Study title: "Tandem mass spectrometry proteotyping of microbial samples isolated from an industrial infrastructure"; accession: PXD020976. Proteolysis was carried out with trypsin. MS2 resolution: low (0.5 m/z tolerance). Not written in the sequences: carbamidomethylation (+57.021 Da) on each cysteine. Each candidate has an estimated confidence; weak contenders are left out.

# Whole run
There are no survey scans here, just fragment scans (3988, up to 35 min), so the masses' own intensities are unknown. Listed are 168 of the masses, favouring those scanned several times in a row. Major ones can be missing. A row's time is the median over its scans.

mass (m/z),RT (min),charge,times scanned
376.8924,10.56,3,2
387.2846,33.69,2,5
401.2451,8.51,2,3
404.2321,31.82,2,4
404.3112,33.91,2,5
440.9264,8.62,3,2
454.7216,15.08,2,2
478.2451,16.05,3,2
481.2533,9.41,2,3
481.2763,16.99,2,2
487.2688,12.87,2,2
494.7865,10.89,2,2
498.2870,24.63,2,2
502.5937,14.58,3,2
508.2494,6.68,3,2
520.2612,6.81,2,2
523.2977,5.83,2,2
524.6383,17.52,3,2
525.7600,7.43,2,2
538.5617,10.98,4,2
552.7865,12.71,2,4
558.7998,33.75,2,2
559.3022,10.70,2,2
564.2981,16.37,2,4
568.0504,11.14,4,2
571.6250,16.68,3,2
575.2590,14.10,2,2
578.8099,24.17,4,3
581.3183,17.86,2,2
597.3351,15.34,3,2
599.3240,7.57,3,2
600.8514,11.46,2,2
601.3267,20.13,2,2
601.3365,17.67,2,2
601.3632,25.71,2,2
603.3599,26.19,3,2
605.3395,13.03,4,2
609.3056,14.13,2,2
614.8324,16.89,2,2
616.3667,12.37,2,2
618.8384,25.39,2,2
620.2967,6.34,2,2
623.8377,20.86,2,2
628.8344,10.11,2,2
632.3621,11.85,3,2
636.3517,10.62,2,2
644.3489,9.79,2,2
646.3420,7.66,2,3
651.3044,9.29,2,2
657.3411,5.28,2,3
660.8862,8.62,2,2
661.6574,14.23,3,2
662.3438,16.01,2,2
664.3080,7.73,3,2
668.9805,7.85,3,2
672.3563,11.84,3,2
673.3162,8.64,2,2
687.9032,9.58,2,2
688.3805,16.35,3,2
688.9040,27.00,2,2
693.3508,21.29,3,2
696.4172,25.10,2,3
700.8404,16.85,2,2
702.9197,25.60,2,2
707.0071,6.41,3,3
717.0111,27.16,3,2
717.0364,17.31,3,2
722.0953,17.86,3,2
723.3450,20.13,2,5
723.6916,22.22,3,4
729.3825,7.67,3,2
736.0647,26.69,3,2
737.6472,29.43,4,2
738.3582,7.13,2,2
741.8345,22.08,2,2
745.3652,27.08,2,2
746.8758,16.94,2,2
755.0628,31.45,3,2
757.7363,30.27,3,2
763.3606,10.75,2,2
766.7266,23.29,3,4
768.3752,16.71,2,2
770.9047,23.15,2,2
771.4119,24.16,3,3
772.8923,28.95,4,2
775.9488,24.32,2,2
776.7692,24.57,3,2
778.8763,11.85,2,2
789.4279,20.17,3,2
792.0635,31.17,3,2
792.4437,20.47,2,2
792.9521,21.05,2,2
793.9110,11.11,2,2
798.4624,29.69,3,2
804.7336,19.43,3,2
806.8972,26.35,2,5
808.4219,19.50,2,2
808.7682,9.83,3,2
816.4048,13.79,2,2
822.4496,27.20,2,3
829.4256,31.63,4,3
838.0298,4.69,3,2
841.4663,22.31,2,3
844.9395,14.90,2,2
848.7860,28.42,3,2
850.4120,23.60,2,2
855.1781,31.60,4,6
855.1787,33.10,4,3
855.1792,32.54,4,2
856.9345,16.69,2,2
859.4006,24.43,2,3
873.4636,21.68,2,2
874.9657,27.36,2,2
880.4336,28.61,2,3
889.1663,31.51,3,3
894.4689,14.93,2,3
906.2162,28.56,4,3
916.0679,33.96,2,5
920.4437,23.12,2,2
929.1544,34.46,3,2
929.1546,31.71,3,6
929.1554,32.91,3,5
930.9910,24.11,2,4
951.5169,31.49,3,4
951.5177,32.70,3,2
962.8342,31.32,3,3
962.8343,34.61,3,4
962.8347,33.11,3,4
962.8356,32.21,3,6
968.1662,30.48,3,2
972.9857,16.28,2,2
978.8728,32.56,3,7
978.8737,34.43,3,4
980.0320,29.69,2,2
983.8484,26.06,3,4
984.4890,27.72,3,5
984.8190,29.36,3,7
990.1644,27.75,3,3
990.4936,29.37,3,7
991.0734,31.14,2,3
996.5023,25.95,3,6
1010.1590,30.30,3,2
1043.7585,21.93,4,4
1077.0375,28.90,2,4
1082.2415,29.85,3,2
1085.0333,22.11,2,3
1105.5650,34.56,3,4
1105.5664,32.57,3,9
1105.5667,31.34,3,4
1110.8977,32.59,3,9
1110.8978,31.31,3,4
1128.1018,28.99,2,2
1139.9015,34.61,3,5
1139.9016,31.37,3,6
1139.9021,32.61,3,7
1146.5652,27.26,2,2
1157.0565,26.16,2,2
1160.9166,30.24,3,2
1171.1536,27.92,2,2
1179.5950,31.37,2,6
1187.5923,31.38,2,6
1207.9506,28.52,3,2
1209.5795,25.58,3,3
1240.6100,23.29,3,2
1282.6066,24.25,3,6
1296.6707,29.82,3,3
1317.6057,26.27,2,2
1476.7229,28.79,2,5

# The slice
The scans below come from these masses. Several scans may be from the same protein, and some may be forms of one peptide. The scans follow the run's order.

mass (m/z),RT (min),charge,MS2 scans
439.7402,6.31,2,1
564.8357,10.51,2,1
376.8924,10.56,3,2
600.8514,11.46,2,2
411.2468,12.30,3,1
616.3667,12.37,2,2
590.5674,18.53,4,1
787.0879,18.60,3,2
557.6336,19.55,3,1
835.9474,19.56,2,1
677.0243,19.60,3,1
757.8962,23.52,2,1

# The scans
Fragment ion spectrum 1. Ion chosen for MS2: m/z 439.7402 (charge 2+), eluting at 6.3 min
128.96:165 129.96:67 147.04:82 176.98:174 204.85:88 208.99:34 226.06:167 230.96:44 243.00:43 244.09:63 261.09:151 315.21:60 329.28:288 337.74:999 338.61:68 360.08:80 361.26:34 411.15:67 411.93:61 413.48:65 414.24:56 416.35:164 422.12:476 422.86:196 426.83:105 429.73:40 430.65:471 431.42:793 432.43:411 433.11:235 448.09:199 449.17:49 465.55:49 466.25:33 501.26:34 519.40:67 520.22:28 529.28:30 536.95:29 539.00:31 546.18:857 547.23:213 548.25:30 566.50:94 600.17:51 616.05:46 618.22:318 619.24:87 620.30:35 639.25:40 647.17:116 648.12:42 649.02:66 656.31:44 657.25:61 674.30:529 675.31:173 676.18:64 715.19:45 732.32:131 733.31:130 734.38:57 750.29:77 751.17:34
Possible identities: {"GFKDAVNK": 0.99}
Source protein: DNA-binding protein (hupB_1, A0A1C0XDT8, Ralstonia pickettii)
Marked peaks: 128.96 y1-H2O, 147.04 y1, 176.98 a2, 244.09 y2-NH3, 261.09 y2, 337.74 y6++, 360.08 y3, 411.15 y7++, 430.65 parent-H2O++, 448.09 b4, 449.17 b4 isotope, 501.26 b5-H2O, 546.18 y5, 547.23 y5 isotope, 600.17 b6-H2O, 618.22 b6, 619.24 b6 isotope, 656.31 y6-H2O, 657.25 y6-NH3, 674.30 y6, 675.31 y6 isotope, 715.19 b7-NH3, 732.32 b7

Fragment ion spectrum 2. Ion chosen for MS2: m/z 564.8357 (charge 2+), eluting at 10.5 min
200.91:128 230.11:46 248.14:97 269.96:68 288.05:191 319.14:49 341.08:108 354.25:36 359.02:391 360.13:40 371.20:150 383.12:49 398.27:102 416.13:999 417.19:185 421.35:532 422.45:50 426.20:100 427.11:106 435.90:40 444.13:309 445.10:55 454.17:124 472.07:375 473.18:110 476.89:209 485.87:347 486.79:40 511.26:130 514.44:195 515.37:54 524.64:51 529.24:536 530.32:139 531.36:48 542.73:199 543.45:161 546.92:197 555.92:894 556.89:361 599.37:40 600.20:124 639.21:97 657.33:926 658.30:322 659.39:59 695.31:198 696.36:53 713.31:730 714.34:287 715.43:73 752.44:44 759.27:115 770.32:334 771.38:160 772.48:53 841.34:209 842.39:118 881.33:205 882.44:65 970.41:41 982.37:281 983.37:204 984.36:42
Possible identities: {"TGEAIKIPATK": 0.99}
Source protein: DNA-binding protein (hupB_1, A0A1C0XDT8, Ralstonia pickettii)
Marked peaks: 230.11 y2-H2O, 248.14 y2, 269.96 b3-H2O, 288.05 b3, 319.14 y3, 341.08 b4-H2O, 359.02 b4, 360.13 b4 isotope, 416.13 y4, 417.19 y4 isotope, 421.35 y8++, 454.17 b5-H2O, 472.07 b5, 473.18 b5 isotope, 485.87 y9++, 514.44 y10++, 529.24 y5, 530.32 y5 isotope, 555.92 parent-H2O++, 600.20 b6, 657.33 y6, 658.30 y6 isotope, 695.31 b7-H2O, 713.31 b7, 714.34 b7 isotope, 752.44 y7-H2O, 770.32 y7, 771.38 y7 isotope, 841.34 y8, 842.39 y8 isotope, 881.33 b9, 882.44 b9 isotope, 970.41 y9, 982.37 b10, 983.37 b10 isotope

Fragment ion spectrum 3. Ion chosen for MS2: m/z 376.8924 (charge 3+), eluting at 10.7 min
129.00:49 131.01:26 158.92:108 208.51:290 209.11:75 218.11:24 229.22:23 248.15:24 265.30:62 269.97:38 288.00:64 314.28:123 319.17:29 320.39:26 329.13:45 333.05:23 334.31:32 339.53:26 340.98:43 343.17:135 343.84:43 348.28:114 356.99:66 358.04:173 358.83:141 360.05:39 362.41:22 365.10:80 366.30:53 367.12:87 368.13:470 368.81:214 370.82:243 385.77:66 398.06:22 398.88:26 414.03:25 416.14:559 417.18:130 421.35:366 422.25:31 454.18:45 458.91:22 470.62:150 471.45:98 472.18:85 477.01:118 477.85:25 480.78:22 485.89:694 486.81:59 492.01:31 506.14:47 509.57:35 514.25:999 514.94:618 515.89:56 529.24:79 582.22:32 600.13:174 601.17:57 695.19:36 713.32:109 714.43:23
The same neutral mass as scan 2, in a different charge state and at about the same time. Recurring here: that scan's b7, y2, y3, y4, y5, y8++, y9++ and y10++.
Possible identities: {"TGEAIKIPATK": 0.99}
Source protein: DNA-binding protein (hupB_1, A0A1C0XDT8, Ralstonia pickettii)
Marked peaks: 129.00 y1-H2O, 131.01 a2, 158.92 b2, 208.51 y4++, 248.15 y2, 269.97 b3-H2O, 288.00 b3, 319.17 y3, 329.13 y6++, 343.17 y10+++, 348.28 b7-H2O++, 370.82 parent-H2O+++, 385.77 y7++, 416.14 y4, 417.18 y4 isotope, 421.35 y8++, 454.18 b5-H2O, 472.18 b5, 485.89 y9++, 514.25 y10++, 529.24 y5, 582.22 b6-H2O, 600.13 b6, 601.17 b6 isotope, 713.32 b7, 714.43 b7 isotope

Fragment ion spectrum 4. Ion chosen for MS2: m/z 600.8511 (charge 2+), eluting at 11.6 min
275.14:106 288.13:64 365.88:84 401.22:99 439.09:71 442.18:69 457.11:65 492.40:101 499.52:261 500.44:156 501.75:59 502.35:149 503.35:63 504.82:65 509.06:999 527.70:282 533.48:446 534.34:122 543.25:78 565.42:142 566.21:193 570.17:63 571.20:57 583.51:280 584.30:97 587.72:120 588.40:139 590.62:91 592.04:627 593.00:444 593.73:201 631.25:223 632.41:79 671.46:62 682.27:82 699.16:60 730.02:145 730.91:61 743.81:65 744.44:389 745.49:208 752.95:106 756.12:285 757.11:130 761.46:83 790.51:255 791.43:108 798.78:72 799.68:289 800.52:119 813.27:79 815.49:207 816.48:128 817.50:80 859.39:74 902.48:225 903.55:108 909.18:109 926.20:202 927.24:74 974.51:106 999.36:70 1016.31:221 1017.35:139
Possible identities: {"ALNSALENIKK": 0.99}
Source protein: DNA-binding protein (hupB_1, A0A1C0XDT8, Ralstonia pickettii)
Marked peaks: 275.14 y2, 439.09 b5-H2O, 457.11 b5, 502.35 y4, 503.35 y4 isotope, 509.06 y9++, 565.42 y10++, 570.17 b6, 592.04 parent-H2O++, 631.25 y5, 632.41 y5 isotope, 682.27 b7-NH3, 699.16 b7, 744.44 y6, 745.49 y6 isotope, 813.27 b8, 815.49 y7, 816.48 y7 isotope, 902.48 y8, 903.55 y8 isotope, 999.36 y9-NH3

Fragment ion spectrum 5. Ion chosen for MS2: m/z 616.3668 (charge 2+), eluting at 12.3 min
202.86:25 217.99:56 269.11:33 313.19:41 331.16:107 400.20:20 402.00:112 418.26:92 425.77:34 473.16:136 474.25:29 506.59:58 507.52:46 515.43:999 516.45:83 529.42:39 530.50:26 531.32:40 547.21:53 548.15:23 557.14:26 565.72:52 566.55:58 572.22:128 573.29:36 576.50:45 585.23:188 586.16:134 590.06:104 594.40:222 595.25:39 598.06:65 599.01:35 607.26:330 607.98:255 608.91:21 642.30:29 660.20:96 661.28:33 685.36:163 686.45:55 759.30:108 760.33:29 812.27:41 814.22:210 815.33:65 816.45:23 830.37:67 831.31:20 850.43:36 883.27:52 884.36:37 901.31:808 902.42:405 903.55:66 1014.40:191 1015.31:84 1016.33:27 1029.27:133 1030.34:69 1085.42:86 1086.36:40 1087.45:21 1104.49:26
Possible identities: {"TTKSELVAAIAK": 0.99}
Source protein: DNA-binding protein (hupB_1, A0A1C0XDT8, Ralstonia pickettii)
Marked peaks: 202.86 b2, 217.99 y2, 331.16 y3 or b3, 400.20 b4-H2O, 402.00 y4, 418.26 b4, 473.16 y5, 474.25 y5 isotope, 515.43 y10++, 547.21 b5, 548.15 b5 isotope, 565.72 y11++, 572.22 y6, 573.29 y6 isotope, 607.26 parent-H2O++, 642.30 b6-H2O, 660.20 b6, 661.28 b6 isotope, 685.36 y7, 686.45 y7 isotope, 759.30 b7, 760.33 b7 isotope, 812.27 b8-H2O, 814.22 y8, 815.33 y8 isotope, 830.37 b8, 831.31 b8 isotope, 901.31 y9 or b9, 1014.40 b10, 1015.31 b10 isotope, 1029.27 y10, 1030.34 y10 isotope, 1085.42 b11, 1086.36 b11 isotope

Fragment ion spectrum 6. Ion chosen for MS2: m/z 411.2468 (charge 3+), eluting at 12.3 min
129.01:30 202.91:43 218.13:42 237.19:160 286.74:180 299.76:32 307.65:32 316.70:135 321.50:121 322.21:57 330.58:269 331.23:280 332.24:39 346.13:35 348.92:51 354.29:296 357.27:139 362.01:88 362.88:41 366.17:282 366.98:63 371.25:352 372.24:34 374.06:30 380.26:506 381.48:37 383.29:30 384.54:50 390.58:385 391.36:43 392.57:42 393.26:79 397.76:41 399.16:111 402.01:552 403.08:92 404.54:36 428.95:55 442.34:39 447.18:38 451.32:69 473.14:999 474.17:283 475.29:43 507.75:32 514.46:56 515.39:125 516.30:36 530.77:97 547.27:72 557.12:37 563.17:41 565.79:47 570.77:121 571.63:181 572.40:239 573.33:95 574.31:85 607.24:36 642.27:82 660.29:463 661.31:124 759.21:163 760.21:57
The same neutral mass as scan 5, at another charge and at about the same time. The peaks in common include scan 5's b6, b7, y2, y4, y5, y6, y10++ and y11++.
Possible identities: {"TTKSELVAAIAK": 0.99}
Source protein: DNA-binding protein (hupB_1, A0A1C0XDT8, Ralstonia pickettii)
Marked peaks: 202.91 b2, 218.13 y2, 237.19 y5++, 286.74 y6++, 330.58 b6++, 331.23 y3 or b3, 371.25 b7-H2O++, 380.26 b7++, 402.01 y4, 403.08 y4 isotope, 473.14 y5, 474.17 y5 isotope, 507.75 b10++, 515.39 y10++, 547.27 b5, 565.79 y11++, 572.40 y6, 573.33 y6 isotope, 642.27 b6-H2O, 660.29 b6, 661.31 b6 isotope, 759.21 b7, 760.21 b7 isotope

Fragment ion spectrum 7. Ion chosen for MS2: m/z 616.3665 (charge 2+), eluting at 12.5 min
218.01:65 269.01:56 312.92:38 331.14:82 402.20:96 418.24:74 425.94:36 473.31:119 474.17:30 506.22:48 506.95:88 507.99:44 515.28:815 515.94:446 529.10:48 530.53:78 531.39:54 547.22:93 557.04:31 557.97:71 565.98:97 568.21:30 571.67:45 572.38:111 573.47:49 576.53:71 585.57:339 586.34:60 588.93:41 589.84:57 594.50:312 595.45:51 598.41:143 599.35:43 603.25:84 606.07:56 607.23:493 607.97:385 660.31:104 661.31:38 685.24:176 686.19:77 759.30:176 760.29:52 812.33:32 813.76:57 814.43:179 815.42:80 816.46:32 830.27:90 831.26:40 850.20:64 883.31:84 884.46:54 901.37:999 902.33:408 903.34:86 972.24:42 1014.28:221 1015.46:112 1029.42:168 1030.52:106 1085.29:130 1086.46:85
The same neutral mass as scan 6, in a different charge state and at about the same time. Recurring here: scan 6's b6, b7, y2, y4, y5, y6, y10++ and y11++.
Possible identities: {"TTKSELVAAIAK": 0.99}
Source protein: DNA-binding protein (hupB_1, A0A1C0XDT8, Ralstonia pickettii)
Marked peaks: 218.01 y2, 331.14 y3 or b3, 402.20 y4, 418.24 b4, 473.31 y5, 474.17 y5 isotope, 515.28 y10++, 529.10 b5-H2O, 547.22 b5, 565.98 y11++, 572.38 y6, 573.47 y6 isotope, 607.23 parent-H2O++, 660.31 b6, 661.31 b6 isotope, 685.24 y7, 686.19 y7 isotope, 759.30 b7, 760.29 b7 isotope, 812.33 b8-H2O, 814.43 y8, 815.42 y8 isotope, 830.27 b8, 831.26 b8 isotope, 883.31 b9-H2O or y9-H2O, 901.37 y9, 902.33 y9 isotope, 1014.28 b10, 1015.46 b10 isotope, 1029.42 y10, 1030.52 y10 isotope, 1085.29 b11, 1086.46 b11 isotope

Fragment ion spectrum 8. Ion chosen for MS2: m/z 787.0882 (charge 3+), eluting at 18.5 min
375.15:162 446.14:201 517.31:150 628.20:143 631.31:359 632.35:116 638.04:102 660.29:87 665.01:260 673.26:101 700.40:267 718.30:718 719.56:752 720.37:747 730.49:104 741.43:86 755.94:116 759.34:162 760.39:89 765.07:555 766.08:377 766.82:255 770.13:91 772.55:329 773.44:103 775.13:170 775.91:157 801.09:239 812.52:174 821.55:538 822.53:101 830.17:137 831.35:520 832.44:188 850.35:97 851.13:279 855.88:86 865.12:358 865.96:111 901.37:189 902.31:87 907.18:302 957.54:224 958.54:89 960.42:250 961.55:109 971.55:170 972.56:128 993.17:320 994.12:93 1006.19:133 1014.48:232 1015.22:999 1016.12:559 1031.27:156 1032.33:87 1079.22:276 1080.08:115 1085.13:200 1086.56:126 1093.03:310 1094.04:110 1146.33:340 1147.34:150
Compared with scan 5, this peptide measures about 1127.52 Da heavier. The peaks in common include that scan's b6, b7 and b10. Shifted by that mass, divided by the ion's charge: that scan's y10++ to 1079.22 (y21++ here).
Possible identities: {"TTKSELVAAIAKDAELSNAAAER": 0.99}
Source protein: DNA-binding protein (hupB_1, A0A1C0XDT8, Ralstonia pickettii)
Marked peaks: 375.15 y3, 446.14 y4, 517.31 y5, 631.31 y6, 632.35 y6 isotope, 638.04 y12++, 660.29 b6, 665.01 b13++, 673.26 y13++, 700.40 b14++, 718.30 y7, 759.34 b7, 760.39 b7 isotope, 765.07 b15++, 801.09 y16++, 821.55 b16++, 831.35 y8, 832.44 y8 isotope, 850.35 y17++, 865.12 b17++, 901.37 b9, 902.31 b9 isotope, 907.18 y18++, 957.54 b19++, 960.42 y9, 961.55 y9 isotope, 971.55 y19++, 993.17 b20++, 1014.48 b10, 1015.22 y20++, 1079.22 y21++, 1093.03 b22++

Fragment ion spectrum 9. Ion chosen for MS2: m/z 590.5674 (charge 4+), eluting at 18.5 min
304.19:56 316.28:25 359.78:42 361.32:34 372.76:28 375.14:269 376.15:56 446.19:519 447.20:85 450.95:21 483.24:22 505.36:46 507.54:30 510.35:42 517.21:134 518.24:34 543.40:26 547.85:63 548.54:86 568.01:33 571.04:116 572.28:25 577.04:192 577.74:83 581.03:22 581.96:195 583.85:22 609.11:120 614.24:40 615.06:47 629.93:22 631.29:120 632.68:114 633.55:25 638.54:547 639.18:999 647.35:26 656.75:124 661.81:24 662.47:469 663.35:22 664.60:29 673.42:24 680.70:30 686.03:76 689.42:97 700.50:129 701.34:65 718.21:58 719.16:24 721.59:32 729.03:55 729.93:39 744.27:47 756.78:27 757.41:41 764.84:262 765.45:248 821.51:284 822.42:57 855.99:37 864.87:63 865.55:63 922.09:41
Same neutral mass as scan 8, in a different charge state and at about the same time. The peaks in common include that scan's b15++, b16++, y3, y4, y5, y6, y7 and y13++.
Possible identities: {"TTKSELVAAIAKDAELSNAAAER": 0.99}
Source protein: DNA-binding protein (hupB_1, A0A1C0XDT8, Ralstonia pickettii)
Marked peaks: 304.19 y2, 375.14 y3, 376.15 y3 isotope, 446.19 y4, 447.20 y4 isotope, 517.21 y5, 518.24 y5 isotope, 577.04 b17+++, 631.29 y6, 662.47 b20+++, 673.42 y13++, 700.50 b14++, 718.21 y7, 719.16 y7 isotope, 764.84 b15++, 821.51 b16++

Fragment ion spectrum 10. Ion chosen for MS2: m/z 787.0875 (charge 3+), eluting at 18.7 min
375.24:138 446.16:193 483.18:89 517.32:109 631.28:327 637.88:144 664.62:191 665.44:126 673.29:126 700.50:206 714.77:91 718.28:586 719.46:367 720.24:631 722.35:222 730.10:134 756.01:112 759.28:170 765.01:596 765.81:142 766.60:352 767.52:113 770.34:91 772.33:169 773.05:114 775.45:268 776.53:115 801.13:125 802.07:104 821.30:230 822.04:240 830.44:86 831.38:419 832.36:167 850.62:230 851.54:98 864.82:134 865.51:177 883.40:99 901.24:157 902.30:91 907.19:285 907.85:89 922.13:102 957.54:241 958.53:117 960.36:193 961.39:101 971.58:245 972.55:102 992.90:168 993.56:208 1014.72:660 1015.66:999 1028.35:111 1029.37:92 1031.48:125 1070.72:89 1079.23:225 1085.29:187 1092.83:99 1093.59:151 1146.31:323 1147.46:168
Same neutral mass as scan 9, in a different charge state and at about the same time. The peaks in common include that scan's b15++, b16++, y3, y4, y5, y6, y7 and y13++.
Possible identities: {"TTKSELVAAIAKDAELSNAAAER": 0.99}
Source protein: DNA-binding protein (hupB_1, A0A1C0XDT8, Ralstonia pickettii)
Marked peaks: 375.24 y3, 446.16 y4, 517.32 y5, 631.28 y6, 637.88 y12++, 673.29 y13++, 700.50 b14++, 718.28 y7, 730.10 y14++, 759.28 b7, 765.01 b15++, 801.13 y16++, 821.30 b16++, 830.44 b8, 831.38 y8, 832.36 y8 isotope, 850.62 y17++, 864.82 b17++, 883.40 b9-H2O, 907.19 y18++, 922.13 b18++, 957.54 b19++, 960.36 y9, 961.39 y9 isotope, 971.58 y19++, 992.90 b20++, 1014.72 y20++, 1031.48 y10, 1079.23 y21++

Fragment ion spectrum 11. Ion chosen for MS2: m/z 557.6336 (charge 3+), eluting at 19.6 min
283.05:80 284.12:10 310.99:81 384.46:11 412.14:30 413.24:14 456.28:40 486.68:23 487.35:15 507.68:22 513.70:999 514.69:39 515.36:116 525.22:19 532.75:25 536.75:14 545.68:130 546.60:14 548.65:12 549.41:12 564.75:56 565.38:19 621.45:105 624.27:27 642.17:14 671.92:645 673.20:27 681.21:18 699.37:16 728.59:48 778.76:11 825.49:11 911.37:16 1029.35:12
Possible identities: {"GGTITLVGFGSFSSGKR": 0.99}
Source protein: DNA-binding protein (hupB_1, A0A1C0XDT8, Ralstonia pickettii)
Marked peaks: 310.99 b4-H2O, 412.14 b5-H2O, 513.70 y15-H2O+++, 515.36 y10++, 564.75 y11++, 621.45 y12++, 624.27 b7-H2O, 671.92 y13++, 728.59 y14++, 1029.35 y10

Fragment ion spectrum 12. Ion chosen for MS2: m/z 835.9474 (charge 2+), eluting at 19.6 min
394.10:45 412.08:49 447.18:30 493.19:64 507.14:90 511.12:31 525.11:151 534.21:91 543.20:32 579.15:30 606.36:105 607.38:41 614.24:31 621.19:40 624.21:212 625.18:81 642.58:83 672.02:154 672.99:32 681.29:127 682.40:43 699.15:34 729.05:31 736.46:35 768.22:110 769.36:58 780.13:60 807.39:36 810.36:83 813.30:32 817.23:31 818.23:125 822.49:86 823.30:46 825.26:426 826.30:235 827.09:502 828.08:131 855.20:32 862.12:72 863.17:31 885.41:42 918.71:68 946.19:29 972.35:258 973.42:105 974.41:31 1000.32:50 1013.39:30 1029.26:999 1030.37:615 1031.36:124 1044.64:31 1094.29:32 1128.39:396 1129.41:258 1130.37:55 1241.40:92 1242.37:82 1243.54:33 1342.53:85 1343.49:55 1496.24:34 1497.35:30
Same neutral mass as scan 11, at another charge and at about the same time. Recurring here: scan 11's y10, y12++ and y13++.
Possible identities: {"GGTITLVGFGSFSSGKR": 0.99}
Source protein: DNA-binding protein (hupB_1, A0A1C0XDT8, Ralstonia pickettii)
Marked peaks: 412.08 b5-H2O, 447.18 y4, 525.11 b6-H2O, 534.21 y5, 543.20 b6, 614.24 a7, 621.19 y12++, 624.21 b7-H2O, 625.18 b7-H2O isotope, 672.02 y13++, 681.29 y6, 682.40 y6 isotope, 699.15 b8, 768.22 y7, 769.36 y7 isotope, 818.23 a9, 825.26 y8, 826.30 y8 isotope, 827.09 parent-H2O++, 885.41 b10-H2O, 972.35 y9, 973.42 y9 isotope, 1029.26 y10, 1030.37 y10 isotope, 1128.39 y11, 1129.41 y11 isotope, 1241.40 y12, 1242.37 y12 isotope, 1342.53 y13, 1343.49 y13 isotope

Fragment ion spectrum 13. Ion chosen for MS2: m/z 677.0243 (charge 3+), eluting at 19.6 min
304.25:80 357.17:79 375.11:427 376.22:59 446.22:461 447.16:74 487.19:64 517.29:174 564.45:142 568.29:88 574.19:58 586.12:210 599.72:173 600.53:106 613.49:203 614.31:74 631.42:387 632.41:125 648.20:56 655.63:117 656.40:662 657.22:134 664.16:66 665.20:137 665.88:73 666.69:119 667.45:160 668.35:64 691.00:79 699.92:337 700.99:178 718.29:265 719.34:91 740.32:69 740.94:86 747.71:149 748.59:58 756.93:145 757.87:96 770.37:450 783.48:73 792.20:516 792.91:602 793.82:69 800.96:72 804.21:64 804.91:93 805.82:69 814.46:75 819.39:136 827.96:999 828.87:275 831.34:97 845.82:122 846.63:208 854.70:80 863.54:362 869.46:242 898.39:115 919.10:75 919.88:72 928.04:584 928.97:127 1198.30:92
Relative to scan 9, the neutral mass is about 330.19 Da lighter. Shared peaks include that scan's y2, y3, y4, y5, y6 and y7. Moved by the same mass, divided by the ion's charge: scan 9's b15++ to 599.72 (b12++ here), b16++ to 656.40 (b13++ here).
Possible identities: {"SELVAAIAKDAELSNAAAER": 0.99}
Source protein: DNA-binding protein (hupB_1, A0A1C0XDT8, Ralstonia pickettii)
Marked peaks: 304.25 y2, 357.17 y3-H2O, 375.11 y3, 376.22 y3 isotope, 446.22 y4, 447.16 y4 isotope, 517.29 y5, 599.72 b12++, 631.42 y6, 632.41 y6 isotope, 656.40 b13++, 691.00 b14-H2O++, 699.92 b14++, 718.29 y7, 719.34 y7 isotope, 783.48 b16-H2O++, 792.91 b16++, 800.96 y16++, 814.46 y8-NH3, 819.39 b17-NH3++ or b17-H2O++, 827.96 b17++, 831.34 y8, 863.54 b18++, 919.10 b19-H2O++, 928.04 b19++

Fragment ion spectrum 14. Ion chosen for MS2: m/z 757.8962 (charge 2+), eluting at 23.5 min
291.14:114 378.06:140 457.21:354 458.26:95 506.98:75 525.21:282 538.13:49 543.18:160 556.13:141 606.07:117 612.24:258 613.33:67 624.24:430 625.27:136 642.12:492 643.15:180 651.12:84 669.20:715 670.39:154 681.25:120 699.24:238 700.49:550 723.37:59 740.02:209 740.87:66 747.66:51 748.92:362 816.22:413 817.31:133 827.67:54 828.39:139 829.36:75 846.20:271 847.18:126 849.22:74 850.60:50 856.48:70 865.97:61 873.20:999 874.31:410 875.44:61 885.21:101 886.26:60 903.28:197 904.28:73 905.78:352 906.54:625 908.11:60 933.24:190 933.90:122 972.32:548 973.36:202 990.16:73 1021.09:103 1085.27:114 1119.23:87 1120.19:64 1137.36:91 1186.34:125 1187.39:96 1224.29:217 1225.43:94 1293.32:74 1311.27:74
Relative to scan 12, the neutral mass is about 156.10 Da lighter. The peaks in common include that scan's b6 and b8. Shifted by that mass: scan 12's y4 to 291.14 (y3 here), y5 to 378.06 (y4 here), y7 to 612.24 (y6 here), y8 to 669.20 (y7 here), y9 to 816.22 (y8 here).
Possible identities: {"GGTITLVGFGSFSSGK": 0.99}
Source protein: DNA-binding protein (hupB_1, A0A1C0XDT8, Ralstonia pickettii)
Marked peaks: 291.14 y3, 378.06 y4, 506.98 y5-H2O, 525.21 y5 or b6-H2O, 543.18 b6, 612.24 y6, 613.33 y6 isotope, 624.24 b7-H2O, 625.27 b7-H2O isotope, 642.12 b7, 643.15 b7 isotope, 651.12 y7-H2O, 669.20 y7, 670.39 y7 isotope, 681.25 b8-H2O, 699.24 b8, 700.49 y14++, 748.92 parent-H2O++, 816.22 y8, 817.31 y8 isotope, 828.39 b9-H2O, 829.36 b9-H2O isotope, 846.20 b9, 847.18 b9 isotope, 873.20 y9, 874.31 y9 isotope, 885.21 b10-H2O, 886.26 b10-H2O isotope, 903.28 b10, 904.28 b10 isotope, 972.32 y10, 973.36 y10 isotope, 990.16 b11, 1085.27 y11, 1137.36 b12, 1186.34 y12, 1187.39 y12 isotope, 1224.29 b13, 1225.43 b13 isotope, 1293.32 b14-H2O, 1311.27 b14

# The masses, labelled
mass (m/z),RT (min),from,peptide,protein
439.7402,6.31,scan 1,GFKDAVNK,DNA-binding protein (A0A1C0XDT8)
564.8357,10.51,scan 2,TGEAIKIPATK,DNA-binding protein (A0A1C0XDT8)
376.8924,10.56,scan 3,TGEAIKIPATK,DNA-binding protein (A0A1C0XDT8)
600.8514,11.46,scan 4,ALNSALENIKK,DNA-binding protein (A0A1C0XDT8)
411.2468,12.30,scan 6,TTKSELVAAIAK,DNA-binding protein (A0A1C0XDT8)
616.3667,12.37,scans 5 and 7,TTKSELVAAIAK,DNA-binding protein (A0A1C0XDT8)
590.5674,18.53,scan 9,TTKSELVAAIAKDAELSNAAAER,DNA-binding protein (A0A1C0XDT8)
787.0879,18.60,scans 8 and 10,TTKSELVAAIAKDAELSNAAAER,DNA-binding protein (A0A1C0XDT8)
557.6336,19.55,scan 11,GGTITLVGFGSFSSGKR,DNA-binding protein (A0A1C0XDT8)
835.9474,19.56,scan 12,GGTITLVGFGSFSSGKR,DNA-binding protein (A0A1C0XDT8)
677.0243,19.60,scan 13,SELVAAIAKDAELSNAAAER,DNA-binding protein (A0A1C0XDT8)
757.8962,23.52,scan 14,GGTITLVGFGSFSSGK,DNA-binding protein (A0A1C0XDT8)

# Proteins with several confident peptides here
- Scans 1, 2, 3, 4, 5, 6, 7, 8, 9, 10, 11, 12, 13 and 14: 8 peptides of DNA-binding protein (hupB_1, A0A1C0XDT8, Ralstonia pickettii). These scans cover residues 2-35, 40-56, 66-76 and 85-92 of its 94 residues.